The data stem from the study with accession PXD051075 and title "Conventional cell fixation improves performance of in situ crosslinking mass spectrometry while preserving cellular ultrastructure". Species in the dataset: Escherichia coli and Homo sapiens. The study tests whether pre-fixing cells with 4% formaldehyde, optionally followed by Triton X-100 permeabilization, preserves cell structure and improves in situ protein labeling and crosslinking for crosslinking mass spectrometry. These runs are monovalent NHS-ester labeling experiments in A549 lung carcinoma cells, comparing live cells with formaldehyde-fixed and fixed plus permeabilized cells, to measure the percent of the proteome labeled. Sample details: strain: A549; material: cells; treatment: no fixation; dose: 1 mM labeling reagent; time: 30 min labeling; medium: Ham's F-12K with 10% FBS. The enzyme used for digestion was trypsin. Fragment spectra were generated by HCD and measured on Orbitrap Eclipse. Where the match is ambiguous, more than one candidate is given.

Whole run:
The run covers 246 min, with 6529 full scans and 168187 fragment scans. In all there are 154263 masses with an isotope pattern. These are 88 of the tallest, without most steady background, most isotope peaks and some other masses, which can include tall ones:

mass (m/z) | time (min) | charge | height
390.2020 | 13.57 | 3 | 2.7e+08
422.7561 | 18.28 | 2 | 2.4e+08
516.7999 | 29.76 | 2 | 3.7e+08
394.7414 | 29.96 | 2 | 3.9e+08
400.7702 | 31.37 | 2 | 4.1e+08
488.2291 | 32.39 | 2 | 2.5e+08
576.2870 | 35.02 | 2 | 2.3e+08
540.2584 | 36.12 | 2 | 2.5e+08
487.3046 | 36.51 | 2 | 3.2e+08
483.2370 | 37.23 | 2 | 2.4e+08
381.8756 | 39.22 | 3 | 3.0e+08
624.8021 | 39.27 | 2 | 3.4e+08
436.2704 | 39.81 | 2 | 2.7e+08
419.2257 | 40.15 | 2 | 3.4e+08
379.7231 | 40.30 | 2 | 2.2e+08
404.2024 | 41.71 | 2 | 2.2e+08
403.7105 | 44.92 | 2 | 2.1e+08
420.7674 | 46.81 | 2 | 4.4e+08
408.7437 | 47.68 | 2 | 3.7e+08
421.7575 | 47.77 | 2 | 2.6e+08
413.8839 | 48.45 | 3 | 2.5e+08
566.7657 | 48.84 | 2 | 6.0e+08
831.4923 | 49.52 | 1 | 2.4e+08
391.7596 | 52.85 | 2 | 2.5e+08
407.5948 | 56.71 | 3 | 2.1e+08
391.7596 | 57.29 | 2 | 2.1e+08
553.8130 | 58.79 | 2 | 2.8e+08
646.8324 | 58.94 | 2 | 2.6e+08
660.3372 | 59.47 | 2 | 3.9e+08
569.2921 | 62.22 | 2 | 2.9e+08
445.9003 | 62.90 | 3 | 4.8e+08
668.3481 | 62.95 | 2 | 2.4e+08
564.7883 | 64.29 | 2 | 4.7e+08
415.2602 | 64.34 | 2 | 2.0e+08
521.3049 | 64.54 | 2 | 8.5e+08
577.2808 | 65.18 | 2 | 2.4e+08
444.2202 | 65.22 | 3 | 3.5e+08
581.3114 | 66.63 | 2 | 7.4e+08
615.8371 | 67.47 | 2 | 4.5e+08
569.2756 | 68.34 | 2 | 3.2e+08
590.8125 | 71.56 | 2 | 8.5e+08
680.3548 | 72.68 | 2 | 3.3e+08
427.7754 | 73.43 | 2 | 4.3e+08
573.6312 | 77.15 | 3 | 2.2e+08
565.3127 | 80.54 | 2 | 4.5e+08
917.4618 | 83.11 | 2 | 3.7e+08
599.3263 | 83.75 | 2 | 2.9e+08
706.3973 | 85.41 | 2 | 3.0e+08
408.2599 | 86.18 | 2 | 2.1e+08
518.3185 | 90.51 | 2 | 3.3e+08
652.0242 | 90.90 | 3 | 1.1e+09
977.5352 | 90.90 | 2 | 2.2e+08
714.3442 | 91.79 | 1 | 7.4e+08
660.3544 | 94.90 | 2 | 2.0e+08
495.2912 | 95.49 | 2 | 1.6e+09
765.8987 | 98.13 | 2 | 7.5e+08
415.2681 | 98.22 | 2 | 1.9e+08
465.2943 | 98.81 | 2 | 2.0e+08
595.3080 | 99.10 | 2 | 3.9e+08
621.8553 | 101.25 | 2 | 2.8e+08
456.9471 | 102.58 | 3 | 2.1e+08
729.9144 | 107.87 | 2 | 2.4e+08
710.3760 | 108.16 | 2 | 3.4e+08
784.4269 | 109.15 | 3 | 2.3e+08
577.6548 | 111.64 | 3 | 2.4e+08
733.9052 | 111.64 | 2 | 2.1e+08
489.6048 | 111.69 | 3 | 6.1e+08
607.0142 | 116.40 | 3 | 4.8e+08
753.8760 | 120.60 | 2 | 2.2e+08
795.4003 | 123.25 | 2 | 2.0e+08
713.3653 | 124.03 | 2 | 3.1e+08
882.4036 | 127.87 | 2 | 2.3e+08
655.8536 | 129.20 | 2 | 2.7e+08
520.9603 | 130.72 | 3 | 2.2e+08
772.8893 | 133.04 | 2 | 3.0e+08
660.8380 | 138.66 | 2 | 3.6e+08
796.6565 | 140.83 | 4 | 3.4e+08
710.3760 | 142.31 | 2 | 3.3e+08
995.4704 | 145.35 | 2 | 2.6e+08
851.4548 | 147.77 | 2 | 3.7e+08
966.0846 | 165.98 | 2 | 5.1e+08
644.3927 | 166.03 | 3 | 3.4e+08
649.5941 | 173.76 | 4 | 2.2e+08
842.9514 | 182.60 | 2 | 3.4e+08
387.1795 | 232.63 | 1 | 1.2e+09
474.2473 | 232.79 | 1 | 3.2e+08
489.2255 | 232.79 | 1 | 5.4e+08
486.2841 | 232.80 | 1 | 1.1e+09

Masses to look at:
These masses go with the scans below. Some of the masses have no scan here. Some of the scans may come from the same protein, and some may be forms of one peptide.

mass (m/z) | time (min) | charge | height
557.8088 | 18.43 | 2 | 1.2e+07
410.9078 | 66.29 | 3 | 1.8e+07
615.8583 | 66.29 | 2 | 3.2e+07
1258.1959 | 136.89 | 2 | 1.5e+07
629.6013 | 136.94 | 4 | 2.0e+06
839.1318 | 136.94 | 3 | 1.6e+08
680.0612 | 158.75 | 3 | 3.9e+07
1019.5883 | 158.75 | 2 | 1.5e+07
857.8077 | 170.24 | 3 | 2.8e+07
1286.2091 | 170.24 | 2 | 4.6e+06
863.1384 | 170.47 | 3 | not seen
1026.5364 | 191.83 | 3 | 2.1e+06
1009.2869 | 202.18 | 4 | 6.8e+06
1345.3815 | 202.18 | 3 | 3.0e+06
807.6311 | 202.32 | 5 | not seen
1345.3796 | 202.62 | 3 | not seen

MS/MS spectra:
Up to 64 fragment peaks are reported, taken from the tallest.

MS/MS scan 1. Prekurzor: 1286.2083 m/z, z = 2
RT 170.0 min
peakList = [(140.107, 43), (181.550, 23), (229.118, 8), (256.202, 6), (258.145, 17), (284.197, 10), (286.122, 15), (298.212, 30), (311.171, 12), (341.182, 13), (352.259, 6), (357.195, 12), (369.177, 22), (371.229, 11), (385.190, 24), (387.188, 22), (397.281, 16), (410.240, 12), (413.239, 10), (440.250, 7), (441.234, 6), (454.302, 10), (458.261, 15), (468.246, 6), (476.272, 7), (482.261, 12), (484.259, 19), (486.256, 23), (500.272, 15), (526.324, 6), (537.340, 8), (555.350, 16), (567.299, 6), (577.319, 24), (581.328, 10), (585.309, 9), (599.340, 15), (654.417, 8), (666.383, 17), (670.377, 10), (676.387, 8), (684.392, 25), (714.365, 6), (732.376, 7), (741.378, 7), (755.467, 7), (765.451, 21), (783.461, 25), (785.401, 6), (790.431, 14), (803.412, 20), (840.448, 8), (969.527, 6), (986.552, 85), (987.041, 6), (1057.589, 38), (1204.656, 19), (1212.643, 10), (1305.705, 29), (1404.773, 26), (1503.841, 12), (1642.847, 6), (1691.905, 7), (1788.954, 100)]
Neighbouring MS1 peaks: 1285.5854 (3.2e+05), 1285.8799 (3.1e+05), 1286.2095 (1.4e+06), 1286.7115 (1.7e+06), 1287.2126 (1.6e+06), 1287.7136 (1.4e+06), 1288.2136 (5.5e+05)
Fragment annotation: 1788.954 y17 | 986.552 y9 | 1057.589 y10 | 298.212 LK[Propionyl] internal | 1305.705 y12 | 1404.773 y13 | 783.461 b7 | 577.319 y5 | 385.190 PGMV internal | 486.256 b5 | 387.188 b4 | 369.177 b4-18 | 765.451 b7-18 | 1204.656 y11 | 484.259 PGMVV internal | 258.145 TGV internal | 397.281 VLK[Propionyl] internal | 599.340 b6 | 458.261 y4-18 | 286.122 PGM internal | 790.431 y7 | 410.240 PVNV internal | 1503.841 y14 | 311.171 PVN internal | 371.229 TGVL internal | 454.302 GVLK[Propionyl] internal | 581.328 b6-18 | 585.309 PGMVVT internal | 229.118 b2 | 676.387 y6 | 755.467 a7 | 1691.905 y16 | 476.272 y4 | 468.246 b5-18 | 969.527 y9-17 | 987.041 y18^2
Proposed sequence: VETGVLK[Propionyl]PGMVVTFAPVNVTTEVK
Confidence in the match: strong
Protein: Elongation factor 1-alpha 1 (EEF1A1, P68104) (or a close relative)

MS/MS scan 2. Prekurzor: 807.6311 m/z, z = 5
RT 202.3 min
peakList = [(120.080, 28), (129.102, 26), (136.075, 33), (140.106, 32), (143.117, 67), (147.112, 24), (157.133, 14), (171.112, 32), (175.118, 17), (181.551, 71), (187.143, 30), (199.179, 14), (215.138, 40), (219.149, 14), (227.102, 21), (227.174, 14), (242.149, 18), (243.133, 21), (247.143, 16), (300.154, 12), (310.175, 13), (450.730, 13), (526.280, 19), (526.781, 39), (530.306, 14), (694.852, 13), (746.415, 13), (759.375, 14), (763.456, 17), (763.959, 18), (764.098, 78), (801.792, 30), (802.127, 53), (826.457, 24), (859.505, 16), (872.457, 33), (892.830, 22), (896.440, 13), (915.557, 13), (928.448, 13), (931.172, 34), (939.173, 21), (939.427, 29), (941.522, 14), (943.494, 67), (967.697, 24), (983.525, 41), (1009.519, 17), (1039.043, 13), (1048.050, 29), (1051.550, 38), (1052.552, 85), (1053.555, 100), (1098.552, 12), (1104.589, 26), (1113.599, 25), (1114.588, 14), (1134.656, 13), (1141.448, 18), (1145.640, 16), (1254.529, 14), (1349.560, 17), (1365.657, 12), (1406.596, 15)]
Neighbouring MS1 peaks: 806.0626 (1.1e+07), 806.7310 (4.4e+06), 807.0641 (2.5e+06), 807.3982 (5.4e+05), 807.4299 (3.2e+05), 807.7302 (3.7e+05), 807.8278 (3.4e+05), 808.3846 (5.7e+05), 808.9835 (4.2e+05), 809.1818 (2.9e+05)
Fragment annotation: nothing assigned
Proposed sequence: unassigned

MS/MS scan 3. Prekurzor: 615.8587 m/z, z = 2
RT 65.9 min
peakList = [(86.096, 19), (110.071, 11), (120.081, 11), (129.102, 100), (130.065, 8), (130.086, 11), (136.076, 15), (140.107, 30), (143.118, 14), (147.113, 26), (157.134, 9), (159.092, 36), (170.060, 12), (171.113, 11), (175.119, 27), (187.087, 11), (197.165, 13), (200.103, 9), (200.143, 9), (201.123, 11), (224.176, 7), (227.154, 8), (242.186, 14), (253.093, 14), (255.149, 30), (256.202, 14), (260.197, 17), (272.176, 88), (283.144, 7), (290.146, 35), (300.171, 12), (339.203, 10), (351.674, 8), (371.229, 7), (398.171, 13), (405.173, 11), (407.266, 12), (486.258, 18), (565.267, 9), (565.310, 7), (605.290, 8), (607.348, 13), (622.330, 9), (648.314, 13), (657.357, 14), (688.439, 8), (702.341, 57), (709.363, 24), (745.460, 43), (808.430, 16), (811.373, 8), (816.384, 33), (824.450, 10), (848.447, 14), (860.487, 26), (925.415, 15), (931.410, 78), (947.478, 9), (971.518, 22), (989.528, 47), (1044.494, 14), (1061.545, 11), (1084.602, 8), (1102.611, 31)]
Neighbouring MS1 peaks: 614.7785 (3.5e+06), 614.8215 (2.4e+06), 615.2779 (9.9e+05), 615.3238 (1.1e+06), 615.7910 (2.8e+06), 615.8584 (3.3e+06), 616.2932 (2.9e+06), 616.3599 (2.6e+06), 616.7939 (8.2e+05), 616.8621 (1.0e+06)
Fragment annotation: 129.102 y1-18 | 989.528 y8 | 745.460 y6 | 1102.611 y9 | 147.113 y1 | 860.487 y7 | 971.518 b8 | 86.096 Imm-L/I | 486.258 b4 | 260.197 y2 | 242.186 b2 | 607.348 precursor-17^2 | 407.266 y3 | 130.086 y1-17 | 120.081 Imm-F | 339.203 GPK[Propionyl] internal | 824.450 b7 | 1084.602 b9 | 688.439 y5 | 371.229 b3 | 224.176 b2-18
Proposed sequence: KLEDGPK[Propionyl]FLK
Confidence in the match: strong
Protein: Elongation factor 1-alpha 1 (EEF1A1, P68104) (or a close relative)

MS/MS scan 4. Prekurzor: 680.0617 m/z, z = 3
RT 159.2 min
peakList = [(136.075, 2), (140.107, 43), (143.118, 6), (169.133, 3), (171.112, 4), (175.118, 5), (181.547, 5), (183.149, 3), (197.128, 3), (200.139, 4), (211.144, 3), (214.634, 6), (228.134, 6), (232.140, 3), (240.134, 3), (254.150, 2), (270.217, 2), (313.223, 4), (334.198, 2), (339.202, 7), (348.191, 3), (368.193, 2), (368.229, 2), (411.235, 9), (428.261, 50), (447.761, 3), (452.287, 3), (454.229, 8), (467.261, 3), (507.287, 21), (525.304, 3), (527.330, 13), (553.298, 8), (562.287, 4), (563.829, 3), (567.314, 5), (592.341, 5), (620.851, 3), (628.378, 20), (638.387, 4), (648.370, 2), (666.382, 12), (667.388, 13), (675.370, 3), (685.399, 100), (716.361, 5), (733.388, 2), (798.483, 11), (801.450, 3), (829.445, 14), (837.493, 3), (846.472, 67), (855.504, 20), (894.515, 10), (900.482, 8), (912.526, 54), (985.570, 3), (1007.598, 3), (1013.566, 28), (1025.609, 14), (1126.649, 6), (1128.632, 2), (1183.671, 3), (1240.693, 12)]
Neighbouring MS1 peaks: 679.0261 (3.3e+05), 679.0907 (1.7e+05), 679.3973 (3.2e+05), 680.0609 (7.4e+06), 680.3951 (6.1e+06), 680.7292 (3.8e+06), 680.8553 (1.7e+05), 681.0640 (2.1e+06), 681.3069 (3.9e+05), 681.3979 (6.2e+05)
Fragment annotation: 685.399 y7 | 912.526 y10 | 428.261 y4 | 1013.566 b8 | 507.287 b8^2 | 628.378 y6 | 855.504 y9 | 829.445 b7 | 1025.609 y11 | 667.388 y7-18 | 527.330 y5 | 1240.693 b11 | 666.382 b6 | 798.483 y8 | 894.515 y10-18 | 411.235 y4-17 | 553.298 PLQDV internal | 454.229 PLQD internal | 339.202 PLQ internal | 1126.649 b9 | 214.634 y4^2 | 143.118 IG-28 internal | 228.134 IGG internal | 716.361 PLQDVY internal | 567.314 b5 | 175.118 y1 | 592.341 b10^2 | 171.112 IG internal | 562.287 DVYK[Propionyl] internal | 638.387 a6 | 211.144 b2 | 801.450 a7 | 620.851 b11^2 | 447.761 y10-18^2 | 169.133 VP-28 internal | 563.829 b9^2 | 452.287 b4 | 1183.671 b10 | 197.128 VP internal | 1007.598 y11-18 | 837.493 y9-18 | 232.140 y2 | 985.570 a8 | 348.191 YK[Propionyl] internal | 183.149 a2 | 254.150 PVG internal | 648.370 b6-18 | 136.075 Imm-Y | 334.198 y7-18^2
Proposed sequence: LPLQDVYK[Propionyl]IGGIGTVPVGR
Confidence in the match: strong
Protein: Elongation factor 1-alpha 1 (EEF1A1, P68104) (or a close relative)

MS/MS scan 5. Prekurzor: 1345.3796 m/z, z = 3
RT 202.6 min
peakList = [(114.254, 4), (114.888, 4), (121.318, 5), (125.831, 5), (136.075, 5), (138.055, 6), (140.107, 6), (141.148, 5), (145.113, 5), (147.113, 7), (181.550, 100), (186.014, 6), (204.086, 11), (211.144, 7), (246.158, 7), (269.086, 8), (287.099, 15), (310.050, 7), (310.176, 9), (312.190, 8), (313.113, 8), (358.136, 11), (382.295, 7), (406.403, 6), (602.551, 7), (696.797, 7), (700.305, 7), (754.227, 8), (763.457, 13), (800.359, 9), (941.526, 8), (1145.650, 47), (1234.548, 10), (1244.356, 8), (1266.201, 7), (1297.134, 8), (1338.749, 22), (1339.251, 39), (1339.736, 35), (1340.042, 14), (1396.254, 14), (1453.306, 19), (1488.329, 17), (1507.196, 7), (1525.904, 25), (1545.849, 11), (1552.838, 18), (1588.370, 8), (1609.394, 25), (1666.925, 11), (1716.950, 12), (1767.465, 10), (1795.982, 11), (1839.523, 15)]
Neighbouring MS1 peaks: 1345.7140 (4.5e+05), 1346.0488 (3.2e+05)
Fragment annotation: 1145.650 y19^2 | 1339.251 y22^2 13C | 1525.904 y12 | 1609.394 y27^2 | 1338.749 y22^2 | 1552.838 y26^2 | 1488.329 y25^2 | 287.099 b3 | 1396.254 y23^2 | 763.457 y12^2 | 358.136 b4 | 310.176 y2 | 269.086 b3-18 | 147.113 y1 | 136.075 Imm-Y
Proposed sequence: DGNASGTTLLEALDC[Carbamidomethyl]ILPPTRPTDK[Propionyl]PLRLPLQDVYK
Confidence in the match: very weak
Protein: Elongation factor 1-alpha 1 (EEF1A1, P68104) (or a close relative), if the peptide is right

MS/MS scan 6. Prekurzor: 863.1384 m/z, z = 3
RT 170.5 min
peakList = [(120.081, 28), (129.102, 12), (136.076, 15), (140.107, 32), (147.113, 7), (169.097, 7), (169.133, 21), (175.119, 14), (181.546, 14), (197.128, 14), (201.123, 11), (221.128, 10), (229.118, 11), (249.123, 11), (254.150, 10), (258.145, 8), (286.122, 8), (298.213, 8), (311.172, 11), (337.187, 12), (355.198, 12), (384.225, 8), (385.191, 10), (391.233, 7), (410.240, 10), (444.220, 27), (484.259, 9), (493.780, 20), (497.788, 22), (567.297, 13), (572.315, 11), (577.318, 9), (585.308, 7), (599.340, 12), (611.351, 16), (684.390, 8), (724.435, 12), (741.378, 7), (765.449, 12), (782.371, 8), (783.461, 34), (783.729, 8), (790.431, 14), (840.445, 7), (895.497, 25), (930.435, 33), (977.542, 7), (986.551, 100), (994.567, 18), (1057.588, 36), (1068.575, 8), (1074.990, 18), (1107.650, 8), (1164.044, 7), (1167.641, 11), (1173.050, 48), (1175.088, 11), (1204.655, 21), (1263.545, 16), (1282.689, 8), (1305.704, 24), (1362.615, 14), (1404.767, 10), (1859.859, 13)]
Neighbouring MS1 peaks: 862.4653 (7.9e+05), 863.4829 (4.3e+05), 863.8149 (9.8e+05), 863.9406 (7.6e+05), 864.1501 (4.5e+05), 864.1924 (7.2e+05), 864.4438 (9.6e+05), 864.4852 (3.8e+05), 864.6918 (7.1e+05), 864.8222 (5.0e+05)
Fragment annotation: 986.551 y9 | 1057.588 y10 | 783.461 b7 | 120.081 Imm-F | 1305.704 y12 | 1204.655 y11 | 493.780 y9^2 | 790.431 y7 | 129.102 y1-18 | 599.340 b6 | 765.449 b7-18 | 229.118 b2 | 201.123 a2 | 311.172 PVN internal | 410.240 PVNV internal | 1404.767 y13 | 577.318 y5 | 258.145 TGV internal | 147.113 y1
Proposed sequence: VETGVLK[Propionyl]PGM[Oxidation]VVTFAPVNVTTEVK
Confidence in the match: weak
Protein: Elongation factor 1-alpha 1 (EEF1A1, P68104) (or a close relative), if the peptide is right

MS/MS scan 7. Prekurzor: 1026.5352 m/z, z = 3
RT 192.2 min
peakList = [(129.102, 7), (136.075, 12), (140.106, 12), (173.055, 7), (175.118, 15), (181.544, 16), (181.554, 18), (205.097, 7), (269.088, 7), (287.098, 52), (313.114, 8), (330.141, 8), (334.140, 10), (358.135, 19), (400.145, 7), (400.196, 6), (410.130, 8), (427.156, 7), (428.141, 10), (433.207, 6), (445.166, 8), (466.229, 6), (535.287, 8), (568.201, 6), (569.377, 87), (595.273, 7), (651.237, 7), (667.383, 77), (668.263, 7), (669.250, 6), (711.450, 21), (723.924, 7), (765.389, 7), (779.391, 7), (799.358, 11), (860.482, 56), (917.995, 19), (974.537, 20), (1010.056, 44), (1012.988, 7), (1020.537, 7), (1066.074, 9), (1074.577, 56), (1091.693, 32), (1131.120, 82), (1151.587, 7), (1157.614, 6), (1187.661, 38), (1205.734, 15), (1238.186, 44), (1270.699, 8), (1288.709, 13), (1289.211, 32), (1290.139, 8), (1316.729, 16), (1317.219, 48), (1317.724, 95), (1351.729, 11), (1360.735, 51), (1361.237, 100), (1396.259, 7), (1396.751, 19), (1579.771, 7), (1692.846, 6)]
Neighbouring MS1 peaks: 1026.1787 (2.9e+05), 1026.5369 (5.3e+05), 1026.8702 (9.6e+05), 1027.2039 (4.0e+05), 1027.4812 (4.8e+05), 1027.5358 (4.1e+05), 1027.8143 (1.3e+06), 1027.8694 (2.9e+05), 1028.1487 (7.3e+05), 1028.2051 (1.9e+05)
Fragment annotation: 1361.237 y24^2 13C | 1317.724 y23^2 13C | 569.377 y4 | 1131.120 y19^2 | 667.383 y11^2 | 860.482 y14^2 | 1074.577 y18^2 | 287.098 b3 | 1360.735 y24^2 | 1317.219 y23^2 | 1238.186 y21^2 | 1010.056 y17^2 | 1187.661 y20^2 | 1289.211 y22^2 13C | 974.537 y16^2 | 358.135 b4 | 917.995 y15^2 | 1396.751 y25^2 13C | 1316.729 y11-17 | 175.118 y1 | 1288.709 y22^2 | 799.358 b9-18 | 1351.729 y24-18^2 | 428.141 b5-17 | 1066.074 y18-17^2 | 330.141 a4 | 445.166 b5 | 173.055 b2 | 427.156 b5-18 | 269.088 b3-18 | 1396.259 y25^2 | 723.924 y12^2 | 1020.537 precursor-18^3
Proposed sequence: DGNASGTTLLEALDC[Carbamidomethyl]ILPPTRPTDK[Propionyl]PLR
Confidence in the match: strong
Protein: Elongation factor 1-alpha 1 (EEF1A1, P68104) (or a close relative)

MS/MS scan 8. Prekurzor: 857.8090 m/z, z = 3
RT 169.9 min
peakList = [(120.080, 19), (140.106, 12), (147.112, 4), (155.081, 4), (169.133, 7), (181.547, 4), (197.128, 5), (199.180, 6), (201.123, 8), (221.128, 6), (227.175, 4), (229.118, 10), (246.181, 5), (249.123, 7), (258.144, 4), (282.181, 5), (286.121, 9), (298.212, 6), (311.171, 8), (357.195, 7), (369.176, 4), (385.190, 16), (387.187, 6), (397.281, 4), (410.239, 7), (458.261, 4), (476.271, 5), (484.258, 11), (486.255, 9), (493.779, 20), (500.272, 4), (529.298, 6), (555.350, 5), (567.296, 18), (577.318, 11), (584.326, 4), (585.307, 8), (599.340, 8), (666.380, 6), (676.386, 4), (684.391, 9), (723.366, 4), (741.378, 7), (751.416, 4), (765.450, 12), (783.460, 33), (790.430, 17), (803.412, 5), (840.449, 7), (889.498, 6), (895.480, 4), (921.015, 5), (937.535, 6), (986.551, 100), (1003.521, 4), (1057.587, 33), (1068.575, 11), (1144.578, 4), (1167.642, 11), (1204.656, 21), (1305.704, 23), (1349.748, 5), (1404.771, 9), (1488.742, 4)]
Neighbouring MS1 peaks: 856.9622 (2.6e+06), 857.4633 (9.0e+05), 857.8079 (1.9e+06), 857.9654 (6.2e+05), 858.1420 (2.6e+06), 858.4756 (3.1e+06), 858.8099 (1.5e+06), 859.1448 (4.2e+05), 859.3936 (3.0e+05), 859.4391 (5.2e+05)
The same neutral mass as scan 1, at another charge and at about the same time. The peaks in common include scan 1's y5, y6, y7, y9, y10, y11, y12 and y13.
Fragment annotation: 986.551 y9 | 783.460 b7 | 1057.587 y10 | 1305.704 y12 | 1204.656 y11 | 493.779 y9^2 | 120.080 Imm-F | 790.430 y7 | 385.190 PGMV internal | 765.450 b7-18 | 1167.642 b11 | 577.318 y5 | 1068.575 b10 | 484.258 PGMVV internal | 229.118 b2 | 286.121 PGM internal | 1404.771 y13 | 486.255 b5 | 311.171 PVN internal | 585.307 PGMVVT internal | 201.123 a2 | 599.340 b6 | 249.123 TF internal | 410.239 PVNV internal | 169.133 PV-28 internal | 387.187 b4 | 529.298 y10^2 | 221.128 TF-28 internal | 298.212 LK[Propionyl] internal | 937.535 b9 | 889.498 y8 | 197.128 PV internal | 476.271 y4 | 246.181 y2 | 282.181 K[Propionyl]P internal | 1349.748 b13-18 | 458.261 y4-18 | 258.144 TGV internal | 369.176 b4-18 | 676.386 y6 | 155.081 PG internal | 147.112 y1 | 397.281 VLK[Propionyl] internal | 584.326 b11^2
Proposed sequence: VETGVLK[Propionyl]PGMVVTFAPVNVTTEVK
Confidence in the match: strong
Protein: Elongation factor 1-alpha 1 (EEF1A1, P68104) (or a close relative)

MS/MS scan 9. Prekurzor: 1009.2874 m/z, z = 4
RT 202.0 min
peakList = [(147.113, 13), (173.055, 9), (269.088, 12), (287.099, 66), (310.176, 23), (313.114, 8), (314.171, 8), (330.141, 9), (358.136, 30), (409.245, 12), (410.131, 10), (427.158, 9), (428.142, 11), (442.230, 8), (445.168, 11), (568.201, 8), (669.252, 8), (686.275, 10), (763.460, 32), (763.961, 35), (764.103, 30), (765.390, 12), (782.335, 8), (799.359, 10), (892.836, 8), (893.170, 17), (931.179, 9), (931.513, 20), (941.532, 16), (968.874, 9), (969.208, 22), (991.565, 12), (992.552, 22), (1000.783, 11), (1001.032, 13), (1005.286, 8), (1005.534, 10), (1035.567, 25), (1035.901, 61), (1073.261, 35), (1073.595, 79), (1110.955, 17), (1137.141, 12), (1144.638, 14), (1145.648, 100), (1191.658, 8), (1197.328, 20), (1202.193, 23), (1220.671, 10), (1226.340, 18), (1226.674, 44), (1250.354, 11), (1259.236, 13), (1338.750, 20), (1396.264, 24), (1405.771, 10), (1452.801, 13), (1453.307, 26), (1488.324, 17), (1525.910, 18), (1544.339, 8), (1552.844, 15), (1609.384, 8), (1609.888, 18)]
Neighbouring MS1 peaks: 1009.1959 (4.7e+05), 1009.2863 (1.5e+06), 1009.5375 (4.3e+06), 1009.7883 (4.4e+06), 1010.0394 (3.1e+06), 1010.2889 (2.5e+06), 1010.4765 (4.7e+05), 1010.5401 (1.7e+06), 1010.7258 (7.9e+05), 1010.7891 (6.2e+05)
Relative to scan 7, the neutral mass is about 956.54 Da heavier. Shared peaks include scan 7's b2, b3, b4 and b5. Shifted by that mass, divided by the ion's charge: scan 7's y4 to 1525.910 (y12 here), y11^2 to 1145.648 (y19^2 here), y12^2 to 1202.193 (y20^2 here), y14^2 to 1338.750 (y22^2 here), y15^2 to 1396.264 (y23^2 here).
Fragment annotation: 1145.648 y19^2 | 1073.595 y27^3 13C | 287.099 b3 | 1035.901 y26^3 13C | 1226.674 y32^3 13C | 763.961 y12^2 13C | 1073.261 y27^3 | 763.460 y12^2 | 764.103 y19^3 | 358.136 b4 | 1453.307 y24^2 13C | 1035.567 y26^3 | 1396.264 y23^2 | 310.176 y2 | 1202.193 y20^2 | 969.208 y24^3 13C | 992.552 y25^3 | 1197.328 y31^3 | 931.513 y23^3 13C | 1338.750 y22^2 | 1525.910 y12 | 1609.888 y27^2 13C | 1226.340 y32^3 | 893.170 y22^3 13C | 1110.955 y28^3 | 1488.324 y25^2 | 1552.844 y26^2 | 1144.638 y29^3 | 147.113 y1 | 1452.801 y24^2 | 269.088 b3-18 | 409.245 y3 | 1137.141 y19-17^2 | 428.142 b5-17 | 445.168 b5 | 799.359 b9-18 | 686.275 b8-18 | 173.055 b2 | 931.179 y23^3 | 330.141 a4 | 968.874 y24^3 | 427.158 b5-18 | 1609.384 y27^2 | 314.171 LEA internal | 892.836 y22^3 | 1544.339 y26-17^2
Proposed sequence: DGNASGTTLLEALDC[Carbamidomethyl]ILPPTRPTDK[Propionyl]PLRLPLQDVYK
Confidence in the match: strong
Protein: Elongation factor 1-alpha 1 (EEF1A1, P68104) (or a close relative)

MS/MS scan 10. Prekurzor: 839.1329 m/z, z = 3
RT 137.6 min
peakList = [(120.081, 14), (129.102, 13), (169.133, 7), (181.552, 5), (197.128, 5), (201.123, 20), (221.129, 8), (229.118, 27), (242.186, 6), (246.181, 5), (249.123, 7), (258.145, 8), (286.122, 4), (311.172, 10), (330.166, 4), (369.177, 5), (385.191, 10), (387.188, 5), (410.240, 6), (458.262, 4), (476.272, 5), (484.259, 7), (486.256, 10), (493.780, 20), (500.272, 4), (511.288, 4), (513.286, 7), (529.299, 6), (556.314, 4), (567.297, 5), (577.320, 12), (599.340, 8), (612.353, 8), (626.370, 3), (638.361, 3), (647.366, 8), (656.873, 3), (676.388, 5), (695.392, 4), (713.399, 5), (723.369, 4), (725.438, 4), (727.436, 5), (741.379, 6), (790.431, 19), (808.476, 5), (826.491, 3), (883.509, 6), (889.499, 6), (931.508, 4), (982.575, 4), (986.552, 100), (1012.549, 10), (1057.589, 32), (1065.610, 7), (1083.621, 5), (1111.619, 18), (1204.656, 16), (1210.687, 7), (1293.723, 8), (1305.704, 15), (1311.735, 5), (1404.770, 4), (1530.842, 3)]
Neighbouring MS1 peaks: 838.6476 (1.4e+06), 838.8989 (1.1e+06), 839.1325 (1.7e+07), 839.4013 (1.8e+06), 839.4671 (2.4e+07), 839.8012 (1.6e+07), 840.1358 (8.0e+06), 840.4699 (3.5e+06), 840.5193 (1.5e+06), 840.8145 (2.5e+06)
Relative to scan 1, this peptide measures about 56.03 Da lighter. The peaks in common include scan 1's y5, y6, y7, y9, y10, y11, y12 and y13. Moved by the same mass: scan 1's b7 to 727.436.
Fragment annotation: 986.552 y9 | 1057.589 y10 | 229.118 b2 | 493.780 y9^2 | 201.123 a2 | 790.431 y7 | 1111.619 b11 | 1204.656 y11 | 1305.704 y12 | 120.081 Imm-F | 129.102 y1-18 | 577.320 y5 | 1012.549 b10 | 486.256 b5 | 385.191 PGMV internal | 311.172 PVN internal | 647.366 b13-18^2 | 221.129 TF-28 internal | 1293.723 b13-18 | 258.145 TGV internal | 599.340 b6 | 249.123 TF internal | 1210.687 b12 | 484.259 PGMVV internal | 169.133 PV-28 internal | 410.240 PVNV internal | 529.299 y10^2 | 242.186 LK internal | 889.499 y8 | 387.188 b4 | 476.272 y4 | 197.128 PV internal | 246.181 y2 | 727.436 b7 | 1311.735 b13 | 676.388 y6 | 1083.621 a11 | 369.177 b4-18 | 556.314 b11^2 | 458.262 y4-18 | 286.122 PGM internal | 1404.770 y13 | 330.166 b3 | 511.288 PVNVT internal
Proposed sequence: VETGVLKPGMVVTFAPVNVTTEVK
Confidence in the match: very strong
Protein: Elongation factor 1-alpha 1 (EEF1A1, P68104) (or a close relative)

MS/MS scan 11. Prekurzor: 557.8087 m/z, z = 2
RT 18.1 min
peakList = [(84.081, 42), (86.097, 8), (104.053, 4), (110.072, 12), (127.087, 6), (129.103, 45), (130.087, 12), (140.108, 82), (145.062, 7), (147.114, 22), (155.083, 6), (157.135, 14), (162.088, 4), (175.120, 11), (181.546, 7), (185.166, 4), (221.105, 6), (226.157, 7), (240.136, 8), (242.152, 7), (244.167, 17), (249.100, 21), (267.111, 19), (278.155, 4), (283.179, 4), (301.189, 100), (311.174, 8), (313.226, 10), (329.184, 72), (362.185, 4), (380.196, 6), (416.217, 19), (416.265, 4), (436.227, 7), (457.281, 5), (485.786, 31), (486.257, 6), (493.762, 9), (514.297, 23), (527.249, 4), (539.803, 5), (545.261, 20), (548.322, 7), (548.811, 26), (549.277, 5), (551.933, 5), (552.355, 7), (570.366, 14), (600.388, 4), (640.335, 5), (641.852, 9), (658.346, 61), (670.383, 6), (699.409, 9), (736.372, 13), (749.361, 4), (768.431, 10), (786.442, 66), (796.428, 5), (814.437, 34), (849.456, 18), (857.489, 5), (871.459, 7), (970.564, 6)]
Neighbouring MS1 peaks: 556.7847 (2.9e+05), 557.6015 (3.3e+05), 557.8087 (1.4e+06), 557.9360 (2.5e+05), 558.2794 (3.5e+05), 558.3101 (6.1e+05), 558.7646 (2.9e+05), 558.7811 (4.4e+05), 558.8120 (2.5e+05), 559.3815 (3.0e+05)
Fragment annotation: 301.189 y3 | 329.184 b3 | 786.442 y7 | 658.346 y6 | 129.103 y1-18 | 84.081 Imm-K-17 | 814.437 b7 | 485.786 y8^2 | 548.811 precursor-18^2 | 514.297 y9^2 | 147.114 y1 | 545.261 y5 | 416.217 y4 | 244.167 y2 | 570.366 b5 | 130.087 y1-17 | 768.431 y7-18 | 313.226 K[Propionyl]K internal | 699.409 b6 | 86.097 Imm-L/I | 311.174 b3-18 | 552.355 b5-18 | 145.062 b2 | 242.152 GK[Propionyl] internal | 226.157 y2-18 | 871.459 b8 | 155.083 GP internal | 970.564 y8 | 486.257 KLED internal | 127.087 GP-28 internal | 640.335 y6-18 | 796.428 b7-18 | 457.281 b4 | 527.249 y5-18 | 283.179 y3-18
Proposed sequence: SGK[Propionyl]KLEDGPK
Confidence in the match: strong
Protein: Elongation factor 1-alpha 1 (EEF1A1, P68104) (or a close relative)

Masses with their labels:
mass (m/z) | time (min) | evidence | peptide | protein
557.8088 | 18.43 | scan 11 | SGK[Propionyl]KLEDGPK | EEF1A1 (or a close relative)
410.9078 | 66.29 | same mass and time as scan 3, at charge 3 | KLEDGPK[Propionyl]FLK | EEF1A1 (or a close relative)
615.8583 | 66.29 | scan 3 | KLEDGPK[Propionyl]FLK | EEF1A1 (or a close relative)
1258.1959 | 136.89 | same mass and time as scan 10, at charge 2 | VETGVLKPGMVVTFAPVNVTTEVK | EEF1A1 (or a close relative)
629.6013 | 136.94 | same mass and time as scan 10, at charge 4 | VETGVLKPGMVVTFAPVNVTTEVK | EEF1A1 (or a close relative)
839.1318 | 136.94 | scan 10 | VETGVLKPGMVVTFAPVNVTTEVK | EEF1A1 (or a close relative)
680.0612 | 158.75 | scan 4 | LPLQDVYK[Propionyl]IGGIGTVPVGR | EEF1A1 (or a close relative)
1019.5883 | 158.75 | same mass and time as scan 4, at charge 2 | LPLQDVYK[Propionyl]IGGIGTVPVGR | EEF1A1 (or a close relative)
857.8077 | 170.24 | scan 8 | VETGVLK[Propionyl]PGMVVTFAPVNVTTEVK | EEF1A1 (or a close relative)
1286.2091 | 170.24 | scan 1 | VETGVLK[Propionyl]PGMVVTFAPVNVTTEVK | EEF1A1 (or a close relative)
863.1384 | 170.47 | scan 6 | VETGVLK[Propionyl]PGM[Oxidation]VVTFAPVNVTTEVK (only a guess) | EEF1A1 (or a close relative), if the peptide is right
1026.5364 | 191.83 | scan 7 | DGNASGTTLLEALDC[Carbamidomethyl]ILPPTRPTDK[Propionyl]PLR | EEF1A1 (or a close relative)
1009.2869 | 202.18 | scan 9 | DGNASGTTLLEALDC[Carbamidomethyl]ILPPTRPTDK[Propionyl]PLRLPLQDVYK | EEF1A1 (or a close relative)
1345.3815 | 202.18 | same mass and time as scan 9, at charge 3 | DGNASGTTLLEALDC[Carbamidomethyl]ILPPTRPTDK[Propionyl]PLRLPLQDVYK | EEF1A1 (or a close relative)
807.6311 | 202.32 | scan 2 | unknown | -
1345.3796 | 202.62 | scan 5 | DGNASGTTLLEALDC[Carbamidomethyl]ILPPTRPTDK[Propionyl]PLRLPLQDVYK (only a guess) | EEF1A1 (or a close relative), if the peptide is right

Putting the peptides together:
- Scans 1, 3, 4, 7, 8, 9, 10 and 11: 6 peptides of Elongation factor 1-alpha 1 (EEF1A1, P68104). These scans cover residues 220-290 and 383-395 of its 462 residues. Each could also come from a close relative. Scans 5 and 6 may belong here too.